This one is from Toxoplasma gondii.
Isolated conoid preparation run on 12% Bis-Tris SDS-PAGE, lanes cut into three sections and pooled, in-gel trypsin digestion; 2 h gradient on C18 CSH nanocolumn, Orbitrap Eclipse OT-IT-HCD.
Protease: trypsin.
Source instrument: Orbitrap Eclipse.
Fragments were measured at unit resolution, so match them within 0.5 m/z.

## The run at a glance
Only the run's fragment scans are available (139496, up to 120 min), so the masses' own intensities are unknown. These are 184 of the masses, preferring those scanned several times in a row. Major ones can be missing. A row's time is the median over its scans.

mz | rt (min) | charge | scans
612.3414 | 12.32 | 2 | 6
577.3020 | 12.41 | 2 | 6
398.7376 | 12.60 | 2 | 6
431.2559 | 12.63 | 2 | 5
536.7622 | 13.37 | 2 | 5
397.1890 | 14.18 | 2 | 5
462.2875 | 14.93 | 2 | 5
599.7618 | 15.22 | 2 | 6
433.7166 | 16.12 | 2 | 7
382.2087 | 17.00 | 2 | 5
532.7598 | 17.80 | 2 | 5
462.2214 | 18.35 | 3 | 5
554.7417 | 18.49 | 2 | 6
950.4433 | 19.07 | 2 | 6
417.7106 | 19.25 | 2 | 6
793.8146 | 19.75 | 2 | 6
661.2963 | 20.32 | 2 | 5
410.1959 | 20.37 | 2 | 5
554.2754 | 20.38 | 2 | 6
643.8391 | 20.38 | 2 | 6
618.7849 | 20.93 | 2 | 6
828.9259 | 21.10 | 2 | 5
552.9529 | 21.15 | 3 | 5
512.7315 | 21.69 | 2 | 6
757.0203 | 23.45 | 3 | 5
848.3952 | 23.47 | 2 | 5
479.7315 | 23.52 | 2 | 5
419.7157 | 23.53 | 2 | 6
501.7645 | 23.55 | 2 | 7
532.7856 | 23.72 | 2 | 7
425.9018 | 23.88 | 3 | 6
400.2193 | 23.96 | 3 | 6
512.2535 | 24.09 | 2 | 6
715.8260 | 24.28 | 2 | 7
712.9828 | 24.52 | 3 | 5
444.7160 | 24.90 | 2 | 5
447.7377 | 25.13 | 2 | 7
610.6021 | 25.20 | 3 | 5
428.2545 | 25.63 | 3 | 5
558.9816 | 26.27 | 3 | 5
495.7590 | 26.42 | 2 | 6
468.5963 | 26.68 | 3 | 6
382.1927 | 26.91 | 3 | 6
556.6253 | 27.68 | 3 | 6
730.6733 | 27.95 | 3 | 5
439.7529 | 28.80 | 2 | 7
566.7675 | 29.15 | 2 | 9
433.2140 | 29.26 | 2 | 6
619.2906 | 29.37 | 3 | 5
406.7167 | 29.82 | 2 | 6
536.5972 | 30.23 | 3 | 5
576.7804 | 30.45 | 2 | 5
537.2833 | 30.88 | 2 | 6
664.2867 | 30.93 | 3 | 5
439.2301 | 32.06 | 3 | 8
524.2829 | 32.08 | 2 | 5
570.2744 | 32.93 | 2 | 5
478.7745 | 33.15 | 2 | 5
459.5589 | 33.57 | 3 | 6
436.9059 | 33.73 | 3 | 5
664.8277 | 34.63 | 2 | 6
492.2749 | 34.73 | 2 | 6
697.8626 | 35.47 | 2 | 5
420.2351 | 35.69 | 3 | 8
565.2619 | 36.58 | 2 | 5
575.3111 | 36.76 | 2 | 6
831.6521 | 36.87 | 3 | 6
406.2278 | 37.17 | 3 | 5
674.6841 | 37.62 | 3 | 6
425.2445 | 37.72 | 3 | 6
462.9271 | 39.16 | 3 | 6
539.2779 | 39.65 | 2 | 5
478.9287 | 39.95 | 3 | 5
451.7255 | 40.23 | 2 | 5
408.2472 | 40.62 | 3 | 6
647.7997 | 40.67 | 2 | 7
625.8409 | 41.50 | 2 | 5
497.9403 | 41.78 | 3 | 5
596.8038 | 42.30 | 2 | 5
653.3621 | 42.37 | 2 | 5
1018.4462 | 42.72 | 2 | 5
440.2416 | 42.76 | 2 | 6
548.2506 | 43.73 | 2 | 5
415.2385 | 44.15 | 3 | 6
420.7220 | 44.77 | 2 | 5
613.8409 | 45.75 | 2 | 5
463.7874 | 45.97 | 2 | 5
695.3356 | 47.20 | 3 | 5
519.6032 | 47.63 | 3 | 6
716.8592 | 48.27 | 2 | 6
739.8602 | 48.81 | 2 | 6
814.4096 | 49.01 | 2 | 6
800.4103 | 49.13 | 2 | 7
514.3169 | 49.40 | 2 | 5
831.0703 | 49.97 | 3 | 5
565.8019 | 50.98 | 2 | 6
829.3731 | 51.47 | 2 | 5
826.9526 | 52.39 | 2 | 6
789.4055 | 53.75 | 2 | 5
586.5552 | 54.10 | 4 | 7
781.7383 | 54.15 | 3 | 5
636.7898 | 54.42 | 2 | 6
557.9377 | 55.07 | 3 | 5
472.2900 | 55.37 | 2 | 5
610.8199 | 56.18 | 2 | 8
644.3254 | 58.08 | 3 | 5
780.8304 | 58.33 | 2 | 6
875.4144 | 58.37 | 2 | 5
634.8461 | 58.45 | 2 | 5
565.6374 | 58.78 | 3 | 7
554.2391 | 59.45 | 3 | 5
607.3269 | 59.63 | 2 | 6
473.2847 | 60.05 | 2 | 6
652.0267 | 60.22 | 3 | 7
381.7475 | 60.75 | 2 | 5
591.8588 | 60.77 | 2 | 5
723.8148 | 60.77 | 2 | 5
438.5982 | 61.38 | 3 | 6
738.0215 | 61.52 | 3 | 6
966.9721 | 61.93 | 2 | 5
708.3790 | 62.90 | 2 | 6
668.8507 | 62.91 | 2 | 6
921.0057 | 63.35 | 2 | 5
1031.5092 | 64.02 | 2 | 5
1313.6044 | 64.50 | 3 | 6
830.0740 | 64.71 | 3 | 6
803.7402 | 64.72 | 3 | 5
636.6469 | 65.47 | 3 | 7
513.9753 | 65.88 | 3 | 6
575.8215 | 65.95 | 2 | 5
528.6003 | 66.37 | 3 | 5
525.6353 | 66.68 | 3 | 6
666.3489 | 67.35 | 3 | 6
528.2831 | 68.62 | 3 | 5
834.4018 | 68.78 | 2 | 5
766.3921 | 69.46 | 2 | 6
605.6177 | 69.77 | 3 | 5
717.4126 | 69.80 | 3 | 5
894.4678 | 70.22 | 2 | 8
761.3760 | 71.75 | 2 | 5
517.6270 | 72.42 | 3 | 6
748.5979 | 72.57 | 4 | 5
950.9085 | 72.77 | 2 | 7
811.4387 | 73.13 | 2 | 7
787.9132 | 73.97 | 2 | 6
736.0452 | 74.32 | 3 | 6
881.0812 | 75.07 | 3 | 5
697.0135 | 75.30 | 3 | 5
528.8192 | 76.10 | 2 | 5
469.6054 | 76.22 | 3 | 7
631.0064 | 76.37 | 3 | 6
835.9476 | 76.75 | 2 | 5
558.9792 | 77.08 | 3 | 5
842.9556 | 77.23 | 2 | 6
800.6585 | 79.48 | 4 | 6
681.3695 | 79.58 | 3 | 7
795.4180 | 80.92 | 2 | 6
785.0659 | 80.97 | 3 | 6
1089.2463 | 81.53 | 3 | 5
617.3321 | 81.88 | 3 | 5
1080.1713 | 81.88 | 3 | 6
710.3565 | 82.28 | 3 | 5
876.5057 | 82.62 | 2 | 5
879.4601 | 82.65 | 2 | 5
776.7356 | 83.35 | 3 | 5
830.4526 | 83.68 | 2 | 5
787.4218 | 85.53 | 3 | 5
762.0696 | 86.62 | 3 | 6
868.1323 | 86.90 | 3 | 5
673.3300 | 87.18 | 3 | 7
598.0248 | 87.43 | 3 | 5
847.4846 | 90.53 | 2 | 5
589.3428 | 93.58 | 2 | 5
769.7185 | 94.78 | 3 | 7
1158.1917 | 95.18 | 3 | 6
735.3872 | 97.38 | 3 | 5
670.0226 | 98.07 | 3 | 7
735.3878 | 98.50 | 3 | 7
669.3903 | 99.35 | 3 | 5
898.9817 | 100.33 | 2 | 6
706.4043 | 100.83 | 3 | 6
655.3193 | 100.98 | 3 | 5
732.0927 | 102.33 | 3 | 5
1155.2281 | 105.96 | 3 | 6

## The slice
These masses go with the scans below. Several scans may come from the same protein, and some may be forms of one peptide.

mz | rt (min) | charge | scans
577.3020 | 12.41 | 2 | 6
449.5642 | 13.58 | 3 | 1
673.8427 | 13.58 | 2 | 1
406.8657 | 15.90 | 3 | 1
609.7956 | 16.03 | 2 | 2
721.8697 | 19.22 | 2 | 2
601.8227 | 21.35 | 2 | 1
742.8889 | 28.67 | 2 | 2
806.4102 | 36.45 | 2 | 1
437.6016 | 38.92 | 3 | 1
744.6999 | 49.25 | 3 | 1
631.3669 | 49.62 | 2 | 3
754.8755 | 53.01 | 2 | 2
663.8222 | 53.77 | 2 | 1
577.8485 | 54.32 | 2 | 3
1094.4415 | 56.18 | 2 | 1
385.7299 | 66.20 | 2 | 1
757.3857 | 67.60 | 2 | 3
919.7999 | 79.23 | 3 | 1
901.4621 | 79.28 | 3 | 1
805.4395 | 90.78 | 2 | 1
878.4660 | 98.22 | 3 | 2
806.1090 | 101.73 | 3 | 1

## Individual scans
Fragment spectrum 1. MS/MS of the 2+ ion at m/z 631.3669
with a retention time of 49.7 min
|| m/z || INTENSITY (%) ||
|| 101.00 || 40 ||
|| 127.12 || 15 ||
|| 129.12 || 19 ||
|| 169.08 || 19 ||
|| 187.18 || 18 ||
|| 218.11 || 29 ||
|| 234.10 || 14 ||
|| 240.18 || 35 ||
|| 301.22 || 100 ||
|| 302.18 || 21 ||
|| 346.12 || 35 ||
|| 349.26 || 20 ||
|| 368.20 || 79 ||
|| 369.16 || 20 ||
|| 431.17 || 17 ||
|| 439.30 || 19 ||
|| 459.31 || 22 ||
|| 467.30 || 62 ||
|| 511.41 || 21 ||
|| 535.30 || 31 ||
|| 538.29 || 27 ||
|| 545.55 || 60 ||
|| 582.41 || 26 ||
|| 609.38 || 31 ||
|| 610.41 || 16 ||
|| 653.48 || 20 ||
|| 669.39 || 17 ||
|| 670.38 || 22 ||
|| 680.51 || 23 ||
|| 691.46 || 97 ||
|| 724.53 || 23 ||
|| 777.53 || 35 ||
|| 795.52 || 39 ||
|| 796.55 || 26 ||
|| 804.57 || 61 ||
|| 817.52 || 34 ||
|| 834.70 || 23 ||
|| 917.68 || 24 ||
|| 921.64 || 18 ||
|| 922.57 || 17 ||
Annotated peaks: 467.30 is b(6)-H2O+ or y(4)-NH3+ | 545.55 is y(11)++ | 582.41 is b(7)+ | 680.51 is y(6)+ | 777.53 is y(7)+ | 834.70 is y(8)+ | 921.64 is y(9)+
Top candidate: ATPASGPPVPVLR - fairly confident, 90%
Source protein: Uncharacterized protein (TGME49_203780, S8GE26)

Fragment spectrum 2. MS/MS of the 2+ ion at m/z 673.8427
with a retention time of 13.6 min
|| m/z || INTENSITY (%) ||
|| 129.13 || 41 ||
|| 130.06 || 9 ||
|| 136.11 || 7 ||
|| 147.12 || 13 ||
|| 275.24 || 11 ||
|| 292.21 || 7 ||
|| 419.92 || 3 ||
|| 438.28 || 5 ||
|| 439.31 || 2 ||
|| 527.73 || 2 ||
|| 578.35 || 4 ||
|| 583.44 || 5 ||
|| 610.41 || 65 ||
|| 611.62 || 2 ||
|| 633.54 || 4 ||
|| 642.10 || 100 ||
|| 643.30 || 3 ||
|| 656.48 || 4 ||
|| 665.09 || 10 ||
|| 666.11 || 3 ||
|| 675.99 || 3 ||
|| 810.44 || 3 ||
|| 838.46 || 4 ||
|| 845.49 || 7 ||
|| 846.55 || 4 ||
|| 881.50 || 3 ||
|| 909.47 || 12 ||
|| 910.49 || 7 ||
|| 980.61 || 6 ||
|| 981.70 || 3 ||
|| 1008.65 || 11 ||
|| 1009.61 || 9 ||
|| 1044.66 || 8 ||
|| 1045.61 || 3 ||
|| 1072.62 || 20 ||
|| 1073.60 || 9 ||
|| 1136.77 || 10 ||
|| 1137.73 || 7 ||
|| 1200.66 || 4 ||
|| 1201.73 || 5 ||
Annotated peaks: 129.13 is y(1)-H2O+ | 147.12 is y(1)+ | 275.24 is y(2)+ | 438.28 is y(3)+ | 578.35 is b(4)+ | 583.44 is y(9)-H2O++ | 665.09 is precursor-H2O++ | 810.44 is a(6)+ | 838.46 is b(6)+ | 909.47 is b(7)+ | 910.49 is b(7)+ M+1 | 1072.62 is b(8)+ | 1073.60 is b(8)+ M+1 | 1200.66 is b(9)+
Top candidate: YEREM(+15.99)IAYKK - confident, 99%
Source protein: HMG (High mobility group) box domain-containing protein (TGME49_210408, A0A125YGR9)

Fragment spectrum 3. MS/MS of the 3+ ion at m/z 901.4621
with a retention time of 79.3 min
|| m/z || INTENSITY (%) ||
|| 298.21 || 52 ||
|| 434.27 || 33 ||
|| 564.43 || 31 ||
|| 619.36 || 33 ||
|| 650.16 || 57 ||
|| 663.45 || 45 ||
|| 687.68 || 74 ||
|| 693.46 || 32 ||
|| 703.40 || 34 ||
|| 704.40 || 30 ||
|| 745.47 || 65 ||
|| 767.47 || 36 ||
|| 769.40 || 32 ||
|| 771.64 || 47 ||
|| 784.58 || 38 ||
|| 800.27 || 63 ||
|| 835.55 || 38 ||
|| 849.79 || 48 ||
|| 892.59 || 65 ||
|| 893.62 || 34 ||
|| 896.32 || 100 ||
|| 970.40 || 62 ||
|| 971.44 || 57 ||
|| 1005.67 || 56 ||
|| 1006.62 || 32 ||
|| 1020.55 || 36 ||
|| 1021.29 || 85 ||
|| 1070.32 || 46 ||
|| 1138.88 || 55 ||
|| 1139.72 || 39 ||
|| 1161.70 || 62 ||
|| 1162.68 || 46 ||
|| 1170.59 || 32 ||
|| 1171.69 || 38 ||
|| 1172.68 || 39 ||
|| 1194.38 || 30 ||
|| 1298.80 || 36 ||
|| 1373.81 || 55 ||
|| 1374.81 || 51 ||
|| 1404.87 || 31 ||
Annotated peaks: 434.27 is y(3)+ | 564.43 is b(5)+ | 650.16 is y(11)++ | 663.45 is b(6)+ | 745.47 is y(6)+ | 771.64 is b(14)++ | 800.27 is b(15)++ | 849.79 is b(16)++ | 892.59 is y(7)+ | 893.62 is y(7)+ M+1 | 970.40 is y(17)++ | 1005.67 is y(8)+ | 1006.62 is y(8)+ M+1 | 1020.55 is y(18)++ | 1070.32 is y(19)++ | 1138.88 is y(20)++ | 1161.70 is y(10)+ | 1298.80 is y(11)+ | 1404.87 is b(13)+
Top candidate: NALQHVTPETALEHGVLFPVDVC(+57.02)R - confident, 99%
Source protein: Rhoptry kinase family protein ROP29 (TGRH88_087780, A0A7J6K9Y6)

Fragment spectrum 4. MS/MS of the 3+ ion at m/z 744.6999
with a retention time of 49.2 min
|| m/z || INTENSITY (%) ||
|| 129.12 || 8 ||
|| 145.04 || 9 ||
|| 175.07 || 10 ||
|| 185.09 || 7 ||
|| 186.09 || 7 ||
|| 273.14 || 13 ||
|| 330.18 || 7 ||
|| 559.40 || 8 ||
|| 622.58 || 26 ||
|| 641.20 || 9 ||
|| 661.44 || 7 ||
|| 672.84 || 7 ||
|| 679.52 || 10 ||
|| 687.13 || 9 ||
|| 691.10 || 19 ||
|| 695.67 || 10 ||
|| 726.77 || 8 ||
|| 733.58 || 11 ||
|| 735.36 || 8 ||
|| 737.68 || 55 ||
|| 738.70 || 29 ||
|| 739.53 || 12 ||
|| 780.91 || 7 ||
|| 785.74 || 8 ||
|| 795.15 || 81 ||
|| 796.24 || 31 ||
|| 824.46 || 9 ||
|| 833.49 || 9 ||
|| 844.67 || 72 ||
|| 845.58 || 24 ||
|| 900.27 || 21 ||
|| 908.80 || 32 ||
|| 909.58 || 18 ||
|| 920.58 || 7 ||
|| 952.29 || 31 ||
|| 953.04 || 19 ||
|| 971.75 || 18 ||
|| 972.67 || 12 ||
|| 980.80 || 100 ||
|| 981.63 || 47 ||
Annotated peaks: 145.04 is b(2)+ | 175.07 is y(1)+ | 273.14 is b(3)+ | 330.18 is b(4)+ | 559.40 is y(4)+ | 622.58 is y(11)++ | 687.13 is y(12)++ | 737.68 is y(13)++ | 795.15 is y(14)++ | 844.67 is y(15)++ | 908.80 is y(16)++ | 952.29 is y(17)++ | 980.80 is y(18)++
Top candidate: SGQGSQVDTEGVVSVQDDLRR - confident, 99%
Source protein: Uncharacterized protein (TGME49_203780, S8GE26)

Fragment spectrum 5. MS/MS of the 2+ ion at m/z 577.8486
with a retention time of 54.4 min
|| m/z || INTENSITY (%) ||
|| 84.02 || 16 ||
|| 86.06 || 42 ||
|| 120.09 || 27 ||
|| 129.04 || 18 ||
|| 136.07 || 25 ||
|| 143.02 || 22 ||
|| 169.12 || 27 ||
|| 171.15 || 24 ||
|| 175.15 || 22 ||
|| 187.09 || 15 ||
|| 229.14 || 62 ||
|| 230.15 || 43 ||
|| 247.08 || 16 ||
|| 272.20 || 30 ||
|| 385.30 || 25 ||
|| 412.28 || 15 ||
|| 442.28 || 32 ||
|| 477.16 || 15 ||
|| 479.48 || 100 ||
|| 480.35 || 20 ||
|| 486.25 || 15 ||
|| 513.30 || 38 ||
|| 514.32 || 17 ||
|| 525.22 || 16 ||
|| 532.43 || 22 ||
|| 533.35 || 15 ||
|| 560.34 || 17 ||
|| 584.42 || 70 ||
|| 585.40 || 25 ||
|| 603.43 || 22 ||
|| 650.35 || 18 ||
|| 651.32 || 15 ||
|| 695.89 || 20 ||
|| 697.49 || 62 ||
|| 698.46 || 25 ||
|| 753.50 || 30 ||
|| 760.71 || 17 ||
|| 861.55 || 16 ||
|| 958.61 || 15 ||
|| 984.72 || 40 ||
Annotated peaks: 86.06 is imm. L/I | 143.02 is a(2)+ | 171.15 is b(2)+ | 175.15 is y(1)+ | 385.30 is y(3)+ | 442.28 is y(4)+ | 513.30 is y(5)+ | 514.32 is y(5)+ M+1 | 584.42 is y(6)+ | 585.40 is y(6)+ M+1 | 697.49 is y(7)+ | 698.46 is y(7)+ M+1 | 984.72 is y(10)+
Top candidate: VASSLLAAGPIR - confident, 99%
Source protein: Uncharacterized protein (TGME49_203780, S8GE26)

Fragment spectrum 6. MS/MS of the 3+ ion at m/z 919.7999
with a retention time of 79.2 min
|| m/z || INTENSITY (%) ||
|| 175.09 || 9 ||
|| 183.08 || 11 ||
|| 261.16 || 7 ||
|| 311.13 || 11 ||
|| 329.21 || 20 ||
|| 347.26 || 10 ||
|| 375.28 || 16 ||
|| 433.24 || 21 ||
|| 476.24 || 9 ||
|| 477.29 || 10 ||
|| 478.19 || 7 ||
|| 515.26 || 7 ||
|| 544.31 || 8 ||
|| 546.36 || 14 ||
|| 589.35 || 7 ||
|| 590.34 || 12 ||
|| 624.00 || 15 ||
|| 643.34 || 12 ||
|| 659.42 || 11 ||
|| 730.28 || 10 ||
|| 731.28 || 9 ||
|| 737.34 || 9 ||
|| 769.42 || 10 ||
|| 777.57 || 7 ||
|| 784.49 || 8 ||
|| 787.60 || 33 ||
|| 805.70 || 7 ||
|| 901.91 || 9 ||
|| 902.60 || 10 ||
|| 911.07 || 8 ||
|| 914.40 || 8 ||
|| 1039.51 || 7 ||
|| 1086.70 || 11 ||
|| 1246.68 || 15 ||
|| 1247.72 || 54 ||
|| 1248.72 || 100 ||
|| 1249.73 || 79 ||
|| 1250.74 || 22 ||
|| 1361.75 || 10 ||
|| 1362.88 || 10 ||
Annotated peaks: 175.09 is y(1)+ | 546.36 is b(4)+ | 624.00 is b(11)++ | 643.34 is y(6)+ | 659.42 is b(12)++ | 730.28 is y(7)+ | 737.34 is b(14)++ | 902.60 is b(7)+ | 914.40 is y(9)+ | 1086.70 is y(11)+ or b(22)++ | 1246.68 is b(11)+
Top candidate: ELFRQEVESAGAVGVVGDALSGAPQDR - fairly confident, 90%
Source protein: Uncharacterized protein (TGME49_203780, S8GE26)

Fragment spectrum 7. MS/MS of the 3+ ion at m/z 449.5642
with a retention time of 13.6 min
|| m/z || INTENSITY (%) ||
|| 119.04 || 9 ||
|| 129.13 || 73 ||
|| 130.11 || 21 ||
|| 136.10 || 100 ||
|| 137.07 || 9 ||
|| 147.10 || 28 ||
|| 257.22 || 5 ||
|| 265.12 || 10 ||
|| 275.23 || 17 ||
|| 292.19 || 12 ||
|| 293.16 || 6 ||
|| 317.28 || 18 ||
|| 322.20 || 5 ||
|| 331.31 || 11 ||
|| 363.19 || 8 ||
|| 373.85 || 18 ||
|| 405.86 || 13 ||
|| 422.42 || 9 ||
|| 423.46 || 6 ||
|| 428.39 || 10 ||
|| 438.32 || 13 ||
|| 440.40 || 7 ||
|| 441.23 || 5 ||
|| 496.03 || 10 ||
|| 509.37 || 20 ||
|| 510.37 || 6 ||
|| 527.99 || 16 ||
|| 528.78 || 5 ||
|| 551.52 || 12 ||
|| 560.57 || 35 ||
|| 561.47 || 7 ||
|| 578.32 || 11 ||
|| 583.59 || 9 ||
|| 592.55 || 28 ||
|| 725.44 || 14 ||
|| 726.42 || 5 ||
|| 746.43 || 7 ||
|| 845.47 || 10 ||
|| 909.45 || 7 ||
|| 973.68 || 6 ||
Same neutral mass as scan 2, in a different charge state and at about the same time. Shared peaks include scan 2's b(4)+, b(7)+, y(1)+, y(2)+ and y(3)+.
Annotated peaks: 129.13 is y(1)-H2O+ | 136.10 is imm. Y | 147.10 is y(1)+ | 265.12 is a(2)+ | 275.23 is y(2)+ | 363.19 is b(5)++ | 438.32 is y(3)+ | 509.37 is y(4)+ | 510.37 is y(4)+ M+1 | 527.99 is y(8)++ or b(8)-H2O++ | 578.32 is b(4)+ | 583.59 is y(9)-H2O++ | 592.55 is y(9)++ | 725.44 is b(5)+ | 726.42 is b(5)+ M+1 | 909.45 is b(7)+
Top candidate: YEREM(+15.99)IAYKK - confident, 99%
Source protein: HMG (High mobility group) box domain-containing protein (TGME49_210408, A0A125YGR9)

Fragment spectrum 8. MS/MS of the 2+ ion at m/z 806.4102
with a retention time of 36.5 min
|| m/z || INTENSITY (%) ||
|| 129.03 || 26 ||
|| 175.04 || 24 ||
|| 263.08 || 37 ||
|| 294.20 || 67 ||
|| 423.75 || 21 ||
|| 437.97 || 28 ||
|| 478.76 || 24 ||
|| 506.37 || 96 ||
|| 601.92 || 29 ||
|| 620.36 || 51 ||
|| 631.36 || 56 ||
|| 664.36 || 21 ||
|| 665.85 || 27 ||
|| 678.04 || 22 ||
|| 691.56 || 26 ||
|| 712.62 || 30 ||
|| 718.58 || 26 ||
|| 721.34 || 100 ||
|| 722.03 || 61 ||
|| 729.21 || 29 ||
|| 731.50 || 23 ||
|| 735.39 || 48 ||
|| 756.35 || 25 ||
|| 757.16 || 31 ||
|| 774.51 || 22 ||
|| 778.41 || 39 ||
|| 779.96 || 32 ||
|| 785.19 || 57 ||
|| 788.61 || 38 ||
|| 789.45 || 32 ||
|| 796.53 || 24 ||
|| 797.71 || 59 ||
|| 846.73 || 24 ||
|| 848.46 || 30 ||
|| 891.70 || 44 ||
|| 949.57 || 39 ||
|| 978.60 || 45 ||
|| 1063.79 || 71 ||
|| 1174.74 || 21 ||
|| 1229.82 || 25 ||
Annotated peaks: 175.04 is y(1)+ | 601.92 is y(10)++ | 631.36 is y(5)+ | 721.34 is b(8)+ | 757.16 is y(14)++ | 778.41 is y(6)+ | 797.71 is precursor-H2O++ | 891.70 is y(7)+ | 978.60 is y(8)+
Top candidate: VAPAASHSLFPTEER - confident, 99%
Source protein: Uncharacterized protein (TGME49_203780, S8GE26)

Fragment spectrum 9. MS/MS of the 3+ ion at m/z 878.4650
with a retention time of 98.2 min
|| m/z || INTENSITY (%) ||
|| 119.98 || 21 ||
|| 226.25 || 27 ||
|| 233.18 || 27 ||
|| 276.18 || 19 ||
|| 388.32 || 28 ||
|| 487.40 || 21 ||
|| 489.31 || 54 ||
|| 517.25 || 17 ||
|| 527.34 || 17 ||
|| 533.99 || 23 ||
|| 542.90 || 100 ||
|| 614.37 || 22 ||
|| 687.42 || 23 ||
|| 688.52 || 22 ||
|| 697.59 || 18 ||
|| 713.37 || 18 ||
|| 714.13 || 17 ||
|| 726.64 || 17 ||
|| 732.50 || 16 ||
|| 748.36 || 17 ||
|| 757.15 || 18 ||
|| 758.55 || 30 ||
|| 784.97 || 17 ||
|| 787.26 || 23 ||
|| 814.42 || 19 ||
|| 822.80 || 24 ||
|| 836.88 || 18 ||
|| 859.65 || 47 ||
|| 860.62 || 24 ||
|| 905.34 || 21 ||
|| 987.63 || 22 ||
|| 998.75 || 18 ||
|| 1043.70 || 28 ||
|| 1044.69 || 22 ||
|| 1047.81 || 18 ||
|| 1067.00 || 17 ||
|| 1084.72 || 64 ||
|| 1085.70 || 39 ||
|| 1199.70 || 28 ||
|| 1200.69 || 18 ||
Annotated peaks: 388.32 is y(3)+ | 487.40 is y(4)+ | 542.90 is y(10)++ | 614.37 is b(7)+ | 687.42 is y(6)+ | 758.55 is y(7)+ | 787.26 is y(14)++ | 822.80 is y(15)++ | 859.65 is y(8)+ | 860.62 is y(8)+ M+1 | 987.63 is y(9)+ | 1043.70 is b(11)-H2O+ | 1044.69 is b(11)-H2O+ M+1 | 1067.00 is y(19)++ | 1084.72 is y(10)+ | 1085.70 is y(10)+ M+1 | 1199.70 is y(11)+ | 1200.69 is y(11)+ M+1
Top candidate: LGTASAIQFTAPYLDPQTAEAVLQK - confident, 99%
Source protein: Rhoptry kinase family protein ROP29 (TGRH88_087780, A0A7J6K9Y6)

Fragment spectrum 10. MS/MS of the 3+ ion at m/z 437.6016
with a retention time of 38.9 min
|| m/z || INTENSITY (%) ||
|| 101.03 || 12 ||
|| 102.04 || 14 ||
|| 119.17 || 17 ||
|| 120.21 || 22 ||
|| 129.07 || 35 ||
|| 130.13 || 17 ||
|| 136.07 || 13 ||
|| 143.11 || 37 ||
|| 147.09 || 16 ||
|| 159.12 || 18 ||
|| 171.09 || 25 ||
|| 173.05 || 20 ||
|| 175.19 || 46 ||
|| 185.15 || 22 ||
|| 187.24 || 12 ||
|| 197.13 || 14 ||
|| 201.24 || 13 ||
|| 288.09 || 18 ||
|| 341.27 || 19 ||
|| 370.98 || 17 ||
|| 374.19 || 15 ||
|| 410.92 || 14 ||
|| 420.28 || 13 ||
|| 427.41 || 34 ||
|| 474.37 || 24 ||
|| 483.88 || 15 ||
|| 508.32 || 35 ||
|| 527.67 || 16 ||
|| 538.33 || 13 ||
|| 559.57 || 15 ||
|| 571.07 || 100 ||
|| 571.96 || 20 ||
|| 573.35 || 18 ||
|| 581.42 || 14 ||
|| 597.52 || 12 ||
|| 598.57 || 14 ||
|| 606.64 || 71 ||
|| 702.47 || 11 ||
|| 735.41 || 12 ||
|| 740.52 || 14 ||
Compared with scan 5, this peptide measures about 156.10 Da heavier. The peaks in common include scan 5's b(2)+ and y(1)+. Shifted by that mass: that scan's y(6)+ to 740.52 (y(7)+ here).
Annotated peaks: 143.11 is a(2)+ | 171.09 is b(2)+ | 175.19 is y(1)+ | 370.98 is y(7)++ | 427.41 is y(8)++ | 483.88 is y(9)++ | 527.67 is y(10)++ | 571.07 is y(11)++ | 581.42 is y(5)-NH3+ | 606.64 is y(12)++ | 740.52 is y(7)+
Top candidate: VASSLLAAGPIRR - confident, 99%
Source protein: Uncharacterized protein (TGME49_203780, S8GE26)

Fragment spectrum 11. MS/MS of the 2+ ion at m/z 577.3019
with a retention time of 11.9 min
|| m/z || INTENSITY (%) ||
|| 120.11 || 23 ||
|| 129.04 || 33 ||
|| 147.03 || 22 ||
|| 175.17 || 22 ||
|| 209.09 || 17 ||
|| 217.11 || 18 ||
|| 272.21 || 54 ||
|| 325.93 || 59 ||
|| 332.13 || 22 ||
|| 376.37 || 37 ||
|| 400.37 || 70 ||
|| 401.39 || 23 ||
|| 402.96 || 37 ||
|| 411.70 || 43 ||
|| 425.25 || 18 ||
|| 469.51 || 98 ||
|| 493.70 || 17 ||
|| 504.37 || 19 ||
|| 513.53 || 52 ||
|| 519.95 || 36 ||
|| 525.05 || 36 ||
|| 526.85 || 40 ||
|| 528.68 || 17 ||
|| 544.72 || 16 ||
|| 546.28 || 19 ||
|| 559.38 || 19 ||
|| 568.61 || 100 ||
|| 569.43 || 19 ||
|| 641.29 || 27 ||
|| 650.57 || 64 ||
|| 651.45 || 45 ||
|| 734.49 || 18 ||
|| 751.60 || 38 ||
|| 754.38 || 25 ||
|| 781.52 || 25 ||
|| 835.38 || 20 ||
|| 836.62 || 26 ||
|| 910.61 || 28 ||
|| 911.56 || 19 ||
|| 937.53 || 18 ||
Annotated peaks: -
Top candidate: unassigned

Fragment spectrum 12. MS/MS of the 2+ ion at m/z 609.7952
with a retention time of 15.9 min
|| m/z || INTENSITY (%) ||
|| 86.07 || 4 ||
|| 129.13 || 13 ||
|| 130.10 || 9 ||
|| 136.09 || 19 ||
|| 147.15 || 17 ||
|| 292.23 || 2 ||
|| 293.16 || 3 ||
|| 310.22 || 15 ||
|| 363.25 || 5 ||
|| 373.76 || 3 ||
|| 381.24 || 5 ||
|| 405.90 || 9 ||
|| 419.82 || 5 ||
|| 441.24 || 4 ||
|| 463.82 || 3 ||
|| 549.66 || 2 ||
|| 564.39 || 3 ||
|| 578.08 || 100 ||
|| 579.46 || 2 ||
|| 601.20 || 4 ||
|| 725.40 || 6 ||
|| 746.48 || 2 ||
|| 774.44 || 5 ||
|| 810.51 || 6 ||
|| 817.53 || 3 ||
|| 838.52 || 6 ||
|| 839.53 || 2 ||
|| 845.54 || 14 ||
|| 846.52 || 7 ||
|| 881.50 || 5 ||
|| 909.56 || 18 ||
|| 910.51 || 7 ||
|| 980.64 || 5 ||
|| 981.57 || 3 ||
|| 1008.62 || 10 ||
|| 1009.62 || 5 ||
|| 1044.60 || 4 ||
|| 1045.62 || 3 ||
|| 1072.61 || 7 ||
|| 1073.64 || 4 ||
Compared with scan 7, this peptide measures about 128.09 Da lighter. Recurring here: scan 7's b(4)+, b(5)+, b(7)+ and y(1)+. Shifted by that mass: scan 7's y(3)+ to 310.22 (y(2)+ here), y(4)+ to 381.24 (y(3)+ here).
Annotated peaks: 86.07 is imm. L/I | 129.13 is y(1)-H2O+ | 147.15 is y(1)+ | 292.23 is y(2)-H2O+ | 310.22 is y(2)+ | 381.24 is y(3)+ | 463.82 is y(7)++ | 578.08 is b(4)+ | 725.40 is b(5)+ | 810.51 is a(6)+ | 838.52 is b(6)+ | 839.53 is b(6)+ M+1 | 881.50 is a(7)+ | 909.56 is b(7)+ | 910.51 is b(7)+ M+1 | 1044.60 is a(8)+ | 1072.61 is b(8)+ | 1073.64 is b(8)+ M+1
Top candidate: YEREM(+15.99)IAYK - confident, 99%
Source protein: HMG (High mobility group) box domain-containing protein (TGME49_210408, A0A125YGR9)

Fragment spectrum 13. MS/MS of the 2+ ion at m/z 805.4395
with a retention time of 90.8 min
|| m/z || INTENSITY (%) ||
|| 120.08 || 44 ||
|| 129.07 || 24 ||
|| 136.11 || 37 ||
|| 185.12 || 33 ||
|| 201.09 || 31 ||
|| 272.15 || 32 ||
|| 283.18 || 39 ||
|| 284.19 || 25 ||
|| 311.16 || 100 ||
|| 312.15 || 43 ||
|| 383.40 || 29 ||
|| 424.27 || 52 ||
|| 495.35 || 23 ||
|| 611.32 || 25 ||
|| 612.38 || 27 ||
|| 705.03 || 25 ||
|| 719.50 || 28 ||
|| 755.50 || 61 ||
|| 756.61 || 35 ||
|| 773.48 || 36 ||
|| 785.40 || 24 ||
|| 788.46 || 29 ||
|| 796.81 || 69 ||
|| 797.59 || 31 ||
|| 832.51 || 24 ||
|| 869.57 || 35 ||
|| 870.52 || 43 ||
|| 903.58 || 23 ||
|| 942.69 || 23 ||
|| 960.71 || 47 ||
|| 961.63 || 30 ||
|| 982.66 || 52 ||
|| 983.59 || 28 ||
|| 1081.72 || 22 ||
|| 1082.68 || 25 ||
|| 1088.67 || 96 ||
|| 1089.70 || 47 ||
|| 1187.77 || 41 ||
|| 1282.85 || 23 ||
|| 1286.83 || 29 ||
Annotated peaks: 272.15 is y(2)+ | 311.16 is b(3)-H2O+ | 383.40 is b(4)-NH3+ | 611.32 is b(6)-NH3+ | 755.50 is y(6)+ | 756.61 is y(6)+ M+1 | 796.81 is precursor-H2O++ | 869.57 is y(7)+ | 982.66 is y(8)+ | 983.59 is y(8)+ M+1 | 1081.72 is y(9)+
Top candidate: QSLAEVLNPSLWPR - fairly confident, 90%
Source protein: Uncharacterized protein (TGME49_203780, S8GE26)

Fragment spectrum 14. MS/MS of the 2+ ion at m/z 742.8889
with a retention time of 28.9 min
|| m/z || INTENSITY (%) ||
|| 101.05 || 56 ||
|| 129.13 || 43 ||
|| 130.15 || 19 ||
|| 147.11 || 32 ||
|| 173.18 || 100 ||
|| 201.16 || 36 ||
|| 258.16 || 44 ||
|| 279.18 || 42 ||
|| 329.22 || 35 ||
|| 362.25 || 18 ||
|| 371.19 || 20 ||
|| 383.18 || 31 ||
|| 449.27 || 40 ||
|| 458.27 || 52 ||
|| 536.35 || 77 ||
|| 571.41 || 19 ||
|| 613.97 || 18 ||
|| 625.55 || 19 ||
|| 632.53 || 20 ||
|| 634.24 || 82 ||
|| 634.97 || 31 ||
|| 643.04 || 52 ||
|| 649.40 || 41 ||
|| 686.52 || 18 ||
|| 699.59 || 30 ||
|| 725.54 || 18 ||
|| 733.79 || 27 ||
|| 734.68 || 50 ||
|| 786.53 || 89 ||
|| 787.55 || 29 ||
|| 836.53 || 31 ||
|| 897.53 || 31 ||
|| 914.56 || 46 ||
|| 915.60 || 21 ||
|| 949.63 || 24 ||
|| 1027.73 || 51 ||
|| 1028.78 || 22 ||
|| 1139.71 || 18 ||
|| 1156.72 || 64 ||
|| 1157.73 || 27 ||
Annotated peaks: 129.13 is y(1)-H2O+ | 147.11 is y(1)+ | 173.18 is a(2)+ | 201.16 is b(2)+ | 329.22 is b(3)+ | 362.25 is y(3)+ | 449.27 is y(4)+ | 458.27 is b(4)+ | 536.35 is y(5)+ | 571.41 is b(5)+ | 643.04 is y(11)++ | 649.40 is y(6)+ | 699.59 is y(12)++ or b(6)+ | 733.79 is precursor-H2O++ | 786.53 is y(7)+ | 787.55 is y(7)+ M+1 | 836.53 is b(7)+ | 914.56 is y(8)+ | 915.60 is y(8)+ M+1 | 949.63 is b(8)+ | 1027.73 is y(9)+ | 1028.78 is y(9)+ M+1 | 1139.71 is y(10)-NH3+ | 1156.72 is y(10)+ | 1157.73 is y(10)+ M+1
Top candidate: SLQELQHLSSSQK - confident, 99%
Source protein: Rhoptry kinase family protein ROP29 (TGRH88_087780, A0A7J6K9Y6)

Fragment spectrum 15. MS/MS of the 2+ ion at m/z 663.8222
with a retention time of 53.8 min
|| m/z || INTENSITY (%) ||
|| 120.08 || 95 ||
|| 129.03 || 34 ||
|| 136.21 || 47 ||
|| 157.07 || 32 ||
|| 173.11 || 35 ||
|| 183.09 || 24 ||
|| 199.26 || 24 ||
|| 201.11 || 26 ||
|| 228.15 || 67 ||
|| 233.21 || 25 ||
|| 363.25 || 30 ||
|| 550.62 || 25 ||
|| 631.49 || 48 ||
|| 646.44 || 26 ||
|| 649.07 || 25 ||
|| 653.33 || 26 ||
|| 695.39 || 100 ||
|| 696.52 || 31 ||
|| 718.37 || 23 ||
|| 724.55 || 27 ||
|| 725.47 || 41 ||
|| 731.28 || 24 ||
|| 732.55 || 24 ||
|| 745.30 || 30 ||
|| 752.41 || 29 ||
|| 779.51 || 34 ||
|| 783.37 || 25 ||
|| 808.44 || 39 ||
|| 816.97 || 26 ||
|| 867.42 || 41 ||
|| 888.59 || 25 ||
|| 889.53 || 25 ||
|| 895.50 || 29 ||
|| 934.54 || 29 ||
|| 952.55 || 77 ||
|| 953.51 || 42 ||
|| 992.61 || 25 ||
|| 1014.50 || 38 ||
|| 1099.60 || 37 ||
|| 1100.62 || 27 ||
Annotated peaks: 120.08 is imm. F | 228.15 is b(3)+ | 363.25 is y(3)+ | 550.62 is y(10)++ | 695.39 is y(6)+ | 696.52 is y(6)+ M+1 | 808.44 is y(7)+ | 895.50 is y(8)+ | 934.54 is y(9)-H2O+ | 952.55 is y(9)+ | 953.51 is y(9)+ M+1 | 1099.60 is y(10)+ | 1100.62 is y(10)+ M+1
Top candidate: GGLFGSLGQM(+15.99)DTK - confident, 99%
Source protein: Uncharacterized protein (TGME49_203780, S8GE26)

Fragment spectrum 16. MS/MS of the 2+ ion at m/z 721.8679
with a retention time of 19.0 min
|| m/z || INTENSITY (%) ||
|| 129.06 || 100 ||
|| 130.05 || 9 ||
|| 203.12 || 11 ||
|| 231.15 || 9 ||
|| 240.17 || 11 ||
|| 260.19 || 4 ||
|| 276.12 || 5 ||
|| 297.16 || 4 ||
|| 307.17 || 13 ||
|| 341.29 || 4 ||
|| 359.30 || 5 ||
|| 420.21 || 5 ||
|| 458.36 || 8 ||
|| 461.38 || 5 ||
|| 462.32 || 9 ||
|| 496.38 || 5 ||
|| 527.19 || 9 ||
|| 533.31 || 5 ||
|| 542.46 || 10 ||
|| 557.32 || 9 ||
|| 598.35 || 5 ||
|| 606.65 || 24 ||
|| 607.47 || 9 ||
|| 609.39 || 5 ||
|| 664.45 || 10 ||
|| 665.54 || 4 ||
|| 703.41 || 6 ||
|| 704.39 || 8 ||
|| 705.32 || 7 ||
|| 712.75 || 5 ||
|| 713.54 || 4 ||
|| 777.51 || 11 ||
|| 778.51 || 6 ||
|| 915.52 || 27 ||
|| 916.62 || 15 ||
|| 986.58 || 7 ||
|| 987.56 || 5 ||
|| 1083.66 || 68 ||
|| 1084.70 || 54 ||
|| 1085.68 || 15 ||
Annotated peaks: 129.06 is y(1)-H2O+ | 203.12 is a(2)+ | 231.15 is b(2)+ | 307.17 is y(2)+ | 341.29 is b(3)-H2O+ | 359.30 is b(3)+ | 420.21 is y(3)+ | 458.36 is y(7)++ | 527.19 is b(5)+ | 542.46 is y(9)++ | 557.32 is y(4)+ | 606.65 is y(10)++ | 704.39 is y(5)+ | 915.52 is y(7)+ | 916.62 is y(7)+ M+1 | 986.58 is y(8)+ | 987.56 is y(8)+ M+1 | 1083.66 is y(9)+ | 1084.70 is y(9)+ M+1
Top candidate: TEKPAPNFHLC(+57.02)K at M+1 - confident, 99%
Source protein: Rhoptry kinase family protein ROP29 (TGRH88_087780, A0A7J6K9Y6)

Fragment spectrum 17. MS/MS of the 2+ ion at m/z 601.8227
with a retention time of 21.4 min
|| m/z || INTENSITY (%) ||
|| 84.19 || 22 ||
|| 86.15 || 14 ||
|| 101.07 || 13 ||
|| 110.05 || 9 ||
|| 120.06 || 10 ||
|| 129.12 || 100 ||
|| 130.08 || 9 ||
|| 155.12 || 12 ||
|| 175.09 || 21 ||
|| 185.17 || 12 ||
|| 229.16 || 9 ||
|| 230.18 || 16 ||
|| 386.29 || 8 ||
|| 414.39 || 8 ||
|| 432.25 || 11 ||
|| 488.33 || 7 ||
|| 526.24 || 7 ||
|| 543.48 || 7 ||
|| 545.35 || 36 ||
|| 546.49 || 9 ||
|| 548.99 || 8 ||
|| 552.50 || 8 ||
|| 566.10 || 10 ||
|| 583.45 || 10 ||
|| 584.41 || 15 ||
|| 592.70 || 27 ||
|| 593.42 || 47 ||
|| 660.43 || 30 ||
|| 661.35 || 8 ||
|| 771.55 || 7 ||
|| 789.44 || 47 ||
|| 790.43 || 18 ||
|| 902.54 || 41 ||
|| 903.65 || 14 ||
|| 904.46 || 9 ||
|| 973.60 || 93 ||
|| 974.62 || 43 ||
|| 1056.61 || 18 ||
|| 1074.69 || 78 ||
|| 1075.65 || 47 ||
Annotated peaks: 86.15 is imm. L/I | 101.07 is a(1)+ | 175.09 is y(1)+ | 230.18 is b(2)+ | 414.39 is b(4)+ | 432.25 is y(3)+ | 526.24 is b(5)-NH3+ | 543.48 is b(5)+ | 545.35 is y(4)+ | 546.49 is y(4)+ M+1 | 592.70 is precursor-H2O++ | 660.43 is y(5)+ | 661.35 is y(5)+ M+1 | 771.55 is b(7)+ | 789.44 is y(6)+ | 790.43 is y(6)+ M+1 | 902.54 is y(7)+ | 903.65 is y(7)+ M+1 | 973.60 is y(8)+ | 974.62 is y(8)+ M+1 | 1056.61 is y(9)-H2O+ | 1074.69 is y(9)+ | 1075.65 is y(9)+ M+1
Top candidate: KTALEDIQER - confident, 99%
Source protein: Rhoptry kinase family protein ROP29 (TGRH88_087780, A0A7J6K9Y6)

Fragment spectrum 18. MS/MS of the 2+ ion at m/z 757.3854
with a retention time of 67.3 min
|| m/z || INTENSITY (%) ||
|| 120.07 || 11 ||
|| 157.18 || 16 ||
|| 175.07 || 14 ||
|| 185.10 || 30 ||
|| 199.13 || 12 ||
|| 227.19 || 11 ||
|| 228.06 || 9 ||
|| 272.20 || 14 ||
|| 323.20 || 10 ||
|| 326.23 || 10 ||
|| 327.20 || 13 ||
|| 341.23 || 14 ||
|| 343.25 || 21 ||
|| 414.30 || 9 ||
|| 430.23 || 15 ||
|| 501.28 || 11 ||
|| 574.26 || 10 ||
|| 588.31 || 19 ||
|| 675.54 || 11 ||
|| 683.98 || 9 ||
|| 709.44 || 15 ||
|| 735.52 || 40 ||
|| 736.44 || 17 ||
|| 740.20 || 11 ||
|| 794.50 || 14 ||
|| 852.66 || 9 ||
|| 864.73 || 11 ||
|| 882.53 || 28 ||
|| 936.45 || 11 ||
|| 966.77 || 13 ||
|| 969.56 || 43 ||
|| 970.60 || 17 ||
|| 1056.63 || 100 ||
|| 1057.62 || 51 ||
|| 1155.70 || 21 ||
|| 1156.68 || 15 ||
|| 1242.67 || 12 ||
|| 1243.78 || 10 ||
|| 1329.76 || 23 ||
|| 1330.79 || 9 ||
Annotated peaks: 120.07 is imm. F | 157.18 is a(2)+ or y(1)-H2O+ | 175.07 is y(1)+ | 185.10 is b(2)+ | 272.20 is b(3)+ | 326.23 is y(3)-NH3+ | 341.23 is b(4)-H2O+ | 343.25 is y(3)+ | 414.30 is y(4)+ | 501.28 is y(5)+ | 588.31 is y(6)+ | 735.52 is y(7)+ | 736.44 is y(7)+ M+1 | 882.53 is y(8)+ | 969.56 is y(9)+ | 970.60 is y(9)+ M+1 | 1056.63 is y(10)+ | 1057.62 is y(10)+ M+1 | 1155.70 is y(11)+ | 1156.68 is y(11)+ M+1 | 1242.67 is y(12)+ | 1243.78 is y(12)+ M+1 | 1329.76 is y(13)+ | 1330.79 is y(13)+ M+1
Top candidate: LASSVSSFFSSAPAR - confident, 99%
Source protein: Uncharacterized protein (TGME49_203780, S8GE26)

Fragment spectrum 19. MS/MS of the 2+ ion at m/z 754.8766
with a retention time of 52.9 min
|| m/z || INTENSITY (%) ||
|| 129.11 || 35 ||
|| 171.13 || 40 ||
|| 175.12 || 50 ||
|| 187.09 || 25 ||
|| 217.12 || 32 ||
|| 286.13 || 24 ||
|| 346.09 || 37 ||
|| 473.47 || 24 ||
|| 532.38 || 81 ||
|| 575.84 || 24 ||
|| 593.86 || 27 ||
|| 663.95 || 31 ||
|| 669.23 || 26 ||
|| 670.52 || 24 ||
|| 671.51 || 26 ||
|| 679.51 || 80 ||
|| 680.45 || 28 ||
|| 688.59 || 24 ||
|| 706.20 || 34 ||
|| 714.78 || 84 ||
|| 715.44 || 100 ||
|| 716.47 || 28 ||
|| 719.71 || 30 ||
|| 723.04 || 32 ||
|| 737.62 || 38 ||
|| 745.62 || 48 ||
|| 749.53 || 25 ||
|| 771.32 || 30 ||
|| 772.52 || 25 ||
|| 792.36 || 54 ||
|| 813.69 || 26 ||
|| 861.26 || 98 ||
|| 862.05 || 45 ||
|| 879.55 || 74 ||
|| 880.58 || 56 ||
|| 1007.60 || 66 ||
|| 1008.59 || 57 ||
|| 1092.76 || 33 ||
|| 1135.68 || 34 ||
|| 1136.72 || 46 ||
Annotated peaks: 171.13 is b(2)+ | 175.12 is y(1)+ | 286.13 is b(3)+ | 532.38 is y(6)+ | 669.23 is y(14)++ | 679.51 is y(7)+ | 680.45 is y(7)+ M+1 | 745.62 is precursor-H2O++ | 792.36 is y(8)+ | 879.55 is y(9)+ | 1007.60 is y(10)+ | 1135.68 is y(12)+
Top candidate: LGDSGAQSLFGGTAAR at M+1 - fairly confident, 90%
Source protein: Uncharacterized protein (TGME49_203780, S8GE26)

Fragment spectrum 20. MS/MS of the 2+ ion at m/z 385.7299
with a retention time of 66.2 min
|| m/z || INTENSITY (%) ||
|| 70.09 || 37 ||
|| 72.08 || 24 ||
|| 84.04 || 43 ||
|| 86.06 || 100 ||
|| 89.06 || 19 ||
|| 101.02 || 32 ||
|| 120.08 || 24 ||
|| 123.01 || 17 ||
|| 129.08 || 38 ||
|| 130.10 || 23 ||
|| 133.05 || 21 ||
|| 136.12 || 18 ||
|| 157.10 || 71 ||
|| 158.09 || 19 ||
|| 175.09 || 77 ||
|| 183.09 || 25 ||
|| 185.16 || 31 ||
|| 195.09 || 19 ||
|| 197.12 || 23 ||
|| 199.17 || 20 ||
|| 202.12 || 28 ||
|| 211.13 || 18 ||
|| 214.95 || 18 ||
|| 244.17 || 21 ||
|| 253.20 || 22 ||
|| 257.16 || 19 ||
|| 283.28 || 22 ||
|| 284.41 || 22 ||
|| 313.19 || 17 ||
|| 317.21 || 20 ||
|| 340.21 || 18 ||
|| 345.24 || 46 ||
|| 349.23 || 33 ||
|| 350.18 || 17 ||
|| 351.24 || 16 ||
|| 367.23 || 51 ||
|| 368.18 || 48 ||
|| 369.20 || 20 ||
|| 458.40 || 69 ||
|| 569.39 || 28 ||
Annotated peaks: -
Top candidate: no confident match

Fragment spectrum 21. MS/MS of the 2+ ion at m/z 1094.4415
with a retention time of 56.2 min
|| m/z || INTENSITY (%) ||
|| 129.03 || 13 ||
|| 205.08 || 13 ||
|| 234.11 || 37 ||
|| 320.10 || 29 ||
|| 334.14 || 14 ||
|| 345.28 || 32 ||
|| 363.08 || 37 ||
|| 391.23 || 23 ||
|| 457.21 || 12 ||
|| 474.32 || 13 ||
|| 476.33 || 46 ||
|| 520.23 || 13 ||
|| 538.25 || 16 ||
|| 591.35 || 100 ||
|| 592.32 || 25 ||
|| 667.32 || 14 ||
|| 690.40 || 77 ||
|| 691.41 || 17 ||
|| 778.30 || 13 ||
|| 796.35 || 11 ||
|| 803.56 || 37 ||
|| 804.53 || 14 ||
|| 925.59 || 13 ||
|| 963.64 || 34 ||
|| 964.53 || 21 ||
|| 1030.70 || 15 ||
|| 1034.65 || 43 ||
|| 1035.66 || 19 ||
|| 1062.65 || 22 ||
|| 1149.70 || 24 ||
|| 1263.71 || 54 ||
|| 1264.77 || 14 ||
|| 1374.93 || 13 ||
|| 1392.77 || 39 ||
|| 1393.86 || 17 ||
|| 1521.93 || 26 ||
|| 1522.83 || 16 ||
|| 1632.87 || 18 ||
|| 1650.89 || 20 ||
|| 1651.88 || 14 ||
Annotated peaks: 129.03 is y(1)-H2O+ | 205.08 is b(2)+ | 234.11 is y(2)+ | 320.10 is b(3)+ | 345.28 is y(3)-H2O+ | 363.08 is y(3)+ | 391.23 is b(4)+ | 476.33 is y(4)+ | 520.23 is b(5)-H2O+ | 538.25 is b(5)+ | 591.35 is y(5)+ | 592.32 is y(5)+ M+1 | 667.32 is b(6)+ | 690.40 is y(6)+ | 691.41 is y(6)+ M+1 | 778.30 is b(7)-H2O+ | 796.35 is b(7)+ | 803.56 is y(7)+ | 804.53 is y(7)+ M+1 | 925.59 is b(8)+ | 963.64 is y(8)+ | 964.53 is y(8)+ M+1 | 1034.65 is y(9)+ | 1035.66 is y(9)+ M+1 | 1149.70 is y(10)+ | 1263.71 is y(11)+ | 1264.77 is y(11)+ M+1 | 1392.77 is y(12)+ | 1393.86 is y(12)+ M+1 | 1521.93 is y(13)+ | 1522.83 is y(13)+ M+1 | 1632.87 is y(14)-H2O+ | 1650.89 is y(14)+ | 1651.88 is y(14)+ M+1
Top candidate: GM(+15.99)DAM(+15.99)EEENDAC(+57.02)IVDLESK - confident, 99%
Source protein: t-SNARE coiled-coil homology domain-containing protein (TGME49_205030, A0A125YLH1)

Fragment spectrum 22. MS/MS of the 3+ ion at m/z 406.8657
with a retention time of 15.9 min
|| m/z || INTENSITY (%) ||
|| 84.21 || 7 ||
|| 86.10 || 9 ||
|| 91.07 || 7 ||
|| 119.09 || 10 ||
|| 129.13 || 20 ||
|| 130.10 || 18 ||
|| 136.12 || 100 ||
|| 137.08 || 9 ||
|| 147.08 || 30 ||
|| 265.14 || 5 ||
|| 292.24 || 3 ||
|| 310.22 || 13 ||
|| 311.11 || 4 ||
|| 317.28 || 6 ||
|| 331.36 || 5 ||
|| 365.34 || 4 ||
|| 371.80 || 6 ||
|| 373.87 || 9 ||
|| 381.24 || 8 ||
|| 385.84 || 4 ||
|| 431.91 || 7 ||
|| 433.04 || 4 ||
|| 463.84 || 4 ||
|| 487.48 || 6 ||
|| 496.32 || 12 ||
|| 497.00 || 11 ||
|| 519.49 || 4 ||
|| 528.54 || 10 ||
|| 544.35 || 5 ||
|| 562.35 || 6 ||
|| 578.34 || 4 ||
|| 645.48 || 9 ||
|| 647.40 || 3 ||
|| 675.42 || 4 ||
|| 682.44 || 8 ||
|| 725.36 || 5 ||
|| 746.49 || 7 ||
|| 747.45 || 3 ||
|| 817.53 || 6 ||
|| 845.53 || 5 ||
Same neutral mass as scan 12, at another charge and at about the same time. The peaks in common include scan 12's b(4)+, b(5)+, y(1)+, y(2)+, y(3)+ and y(7)++.
Annotated peaks: 86.10 is imm. L/I | 129.13 is y(1)-H2O+ | 136.12 is imm. Y | 147.08 is y(1)+ | 265.14 is a(2)+ | 292.24 is y(2)-H2O+ | 310.22 is y(2)+ | 381.24 is y(3)+ | 385.84 is y(6)++ | 463.84 is y(7)++ | 528.54 is y(8)++ | 578.34 is b(4)+ | 725.36 is b(5)+
Top candidate: YEREM(+15.99)IAYK - confident, 99%
Source protein: HMG (High mobility group) box domain-containing protein (TGME49_210408, A0A125YGR9)

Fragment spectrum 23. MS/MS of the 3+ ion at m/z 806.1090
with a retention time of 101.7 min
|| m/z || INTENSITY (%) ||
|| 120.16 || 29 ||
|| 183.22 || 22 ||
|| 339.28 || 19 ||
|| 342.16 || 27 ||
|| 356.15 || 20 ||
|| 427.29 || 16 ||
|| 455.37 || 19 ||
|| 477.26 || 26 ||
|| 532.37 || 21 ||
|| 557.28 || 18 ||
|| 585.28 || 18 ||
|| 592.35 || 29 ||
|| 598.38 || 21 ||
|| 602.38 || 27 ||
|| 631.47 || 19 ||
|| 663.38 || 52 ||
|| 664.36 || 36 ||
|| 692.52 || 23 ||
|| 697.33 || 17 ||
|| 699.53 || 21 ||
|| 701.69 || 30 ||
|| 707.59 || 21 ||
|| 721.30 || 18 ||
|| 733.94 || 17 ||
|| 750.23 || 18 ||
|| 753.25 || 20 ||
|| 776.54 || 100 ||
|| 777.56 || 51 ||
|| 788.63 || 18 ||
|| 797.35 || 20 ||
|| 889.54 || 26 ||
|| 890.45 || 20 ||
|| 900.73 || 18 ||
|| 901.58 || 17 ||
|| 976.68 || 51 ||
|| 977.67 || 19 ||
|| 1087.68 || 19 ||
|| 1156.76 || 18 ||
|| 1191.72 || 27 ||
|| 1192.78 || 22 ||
Annotated peaks: 120.16 is imm. F | 339.28 is b(4)-NH3+ | 356.15 is b(4)+ | 427.29 is a(5)+ | 455.37 is b(5)+ | 477.26 is y(5)+ | 557.28 is b(12)++ | 585.28 is b(6)-NH3+ | 592.35 is y(6)+ | 602.38 is b(6)+ | 663.38 is y(7)+ | 692.52 is y(14)-H2O++ | 701.69 is y(14)++ | 776.54 is y(8)+ | 777.56 is y(8)+ M+1 | 889.54 is y(9)+ | 976.68 is y(10)+ | 977.67 is y(10)+ M+1 | 1087.68 is y(11)-NH3+ | 1191.72 is y(12)+ | 1192.78 is y(12)+ M+1
Top candidate: ALNGVFLGSVGPISQSILADTAASK - fairly confident, 90%
Source protein: Transporter, major facilitator family protein (TGME49_216820, A0A125YJW4)

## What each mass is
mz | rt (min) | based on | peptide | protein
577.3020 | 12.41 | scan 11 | unknown | -
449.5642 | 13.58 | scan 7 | YEREM(+15.99)IAYKK | HMG (High mobility group) box domain-containing protein (A0A125YGR9)
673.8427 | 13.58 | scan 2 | YEREM(+15.99)IAYKK | HMG (High mobility group) box domain-containing protein (A0A125YGR9)
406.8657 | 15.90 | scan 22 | YEREM(+15.99)IAYK | HMG (High mobility group) box domain-containing protein (A0A125YGR9)
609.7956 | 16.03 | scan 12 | YEREM(+15.99)IAYK | HMG (High mobility group) box domain-containing protein (A0A125YGR9)
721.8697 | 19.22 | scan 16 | TEKPAPNFHLC(+57.02)K at M+1 | Rhoptry kinase family protein ROP29 (A0A7J6K9Y6)
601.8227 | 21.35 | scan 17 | KTALEDIQER | Rhoptry kinase family protein ROP29 (A0A7J6K9Y6)
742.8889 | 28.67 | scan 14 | SLQELQHLSSSQK | Rhoptry kinase family protein ROP29 (A0A7J6K9Y6)
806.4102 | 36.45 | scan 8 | VAPAASHSLFPTEER | Uncharacterized protein (S8GE26)
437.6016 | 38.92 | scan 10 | VASSLLAAGPIRR | Uncharacterized protein (S8GE26)
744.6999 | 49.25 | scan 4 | SGQGSQVDTEGVVSVQDDLRR | Uncharacterized protein (S8GE26)
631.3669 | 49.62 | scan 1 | ATPASGPPVPVLR | Uncharacterized protein (S8GE26)
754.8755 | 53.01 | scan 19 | LGDSGAQSLFGGTAAR at M+1 | Uncharacterized protein (S8GE26)
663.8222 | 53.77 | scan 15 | GGLFGSLGQM(+15.99)DTK | Uncharacterized protein (S8GE26)
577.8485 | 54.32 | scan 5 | VASSLLAAGPIR | Uncharacterized protein (S8GE26)
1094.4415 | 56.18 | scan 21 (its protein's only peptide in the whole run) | GM(+15.99)DAM(+15.99)EEENDAC(+57.02)IVDLESK | t-SNARE coiled-coil homology domain-containing protein (A0A125YLH1) (rests on one peptide)
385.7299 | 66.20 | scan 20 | unknown | -
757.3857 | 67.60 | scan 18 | LASSVSSFFSSAPAR | Uncharacterized protein (S8GE26)
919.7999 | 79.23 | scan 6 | ELFRQEVESAGAVGVVGDALSGAPQDR | Uncharacterized protein (S8GE26)
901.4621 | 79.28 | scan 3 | NALQHVTPETALEHGVLFPVDVC(+57.02)R | Rhoptry kinase family protein ROP29 (A0A7J6K9Y6)
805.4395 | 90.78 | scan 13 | QSLAEVLNPSLWPR | Uncharacterized protein (S8GE26)
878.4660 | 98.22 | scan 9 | LGTASAIQFTAPYLDPQTAEAVLQK | Rhoptry kinase family protein ROP29 (A0A7J6K9Y6)
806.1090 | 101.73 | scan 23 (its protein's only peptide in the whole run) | ALNGVFLGSVGPISQSILADTAASK | Transporter, major facilitator family protein (A0A125YJW4) (rests on one peptide)

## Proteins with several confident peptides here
- Scans 1, 4, 5, 6, 8, 10, 13, 15, 18 and 19: 10 peptides of Uncharacterized protein (TGME49_203780, S8GE26). These scans cover residues 47-61, 118-131, 332-359, 366-378, 422-448, 454-474, 541-553 and 598-613 of its 1475 residues.
- Scans 2, 7, 12 and 22: 2 peptides of HMG (High mobility group) box domain-containing protein (TGME49_210408, A0A125YGR9). These scans cover residues 82-91 of its 94 residues.
- Scans 3, 9, 14, 16 and 17: 5 peptides of Rhoptry kinase family protein ROP29 (TGRH88_087780, A0A7J6K9Y6). These scans cover residues 298-320, 330-353, 444-468 and 520-531 of its 573 residues.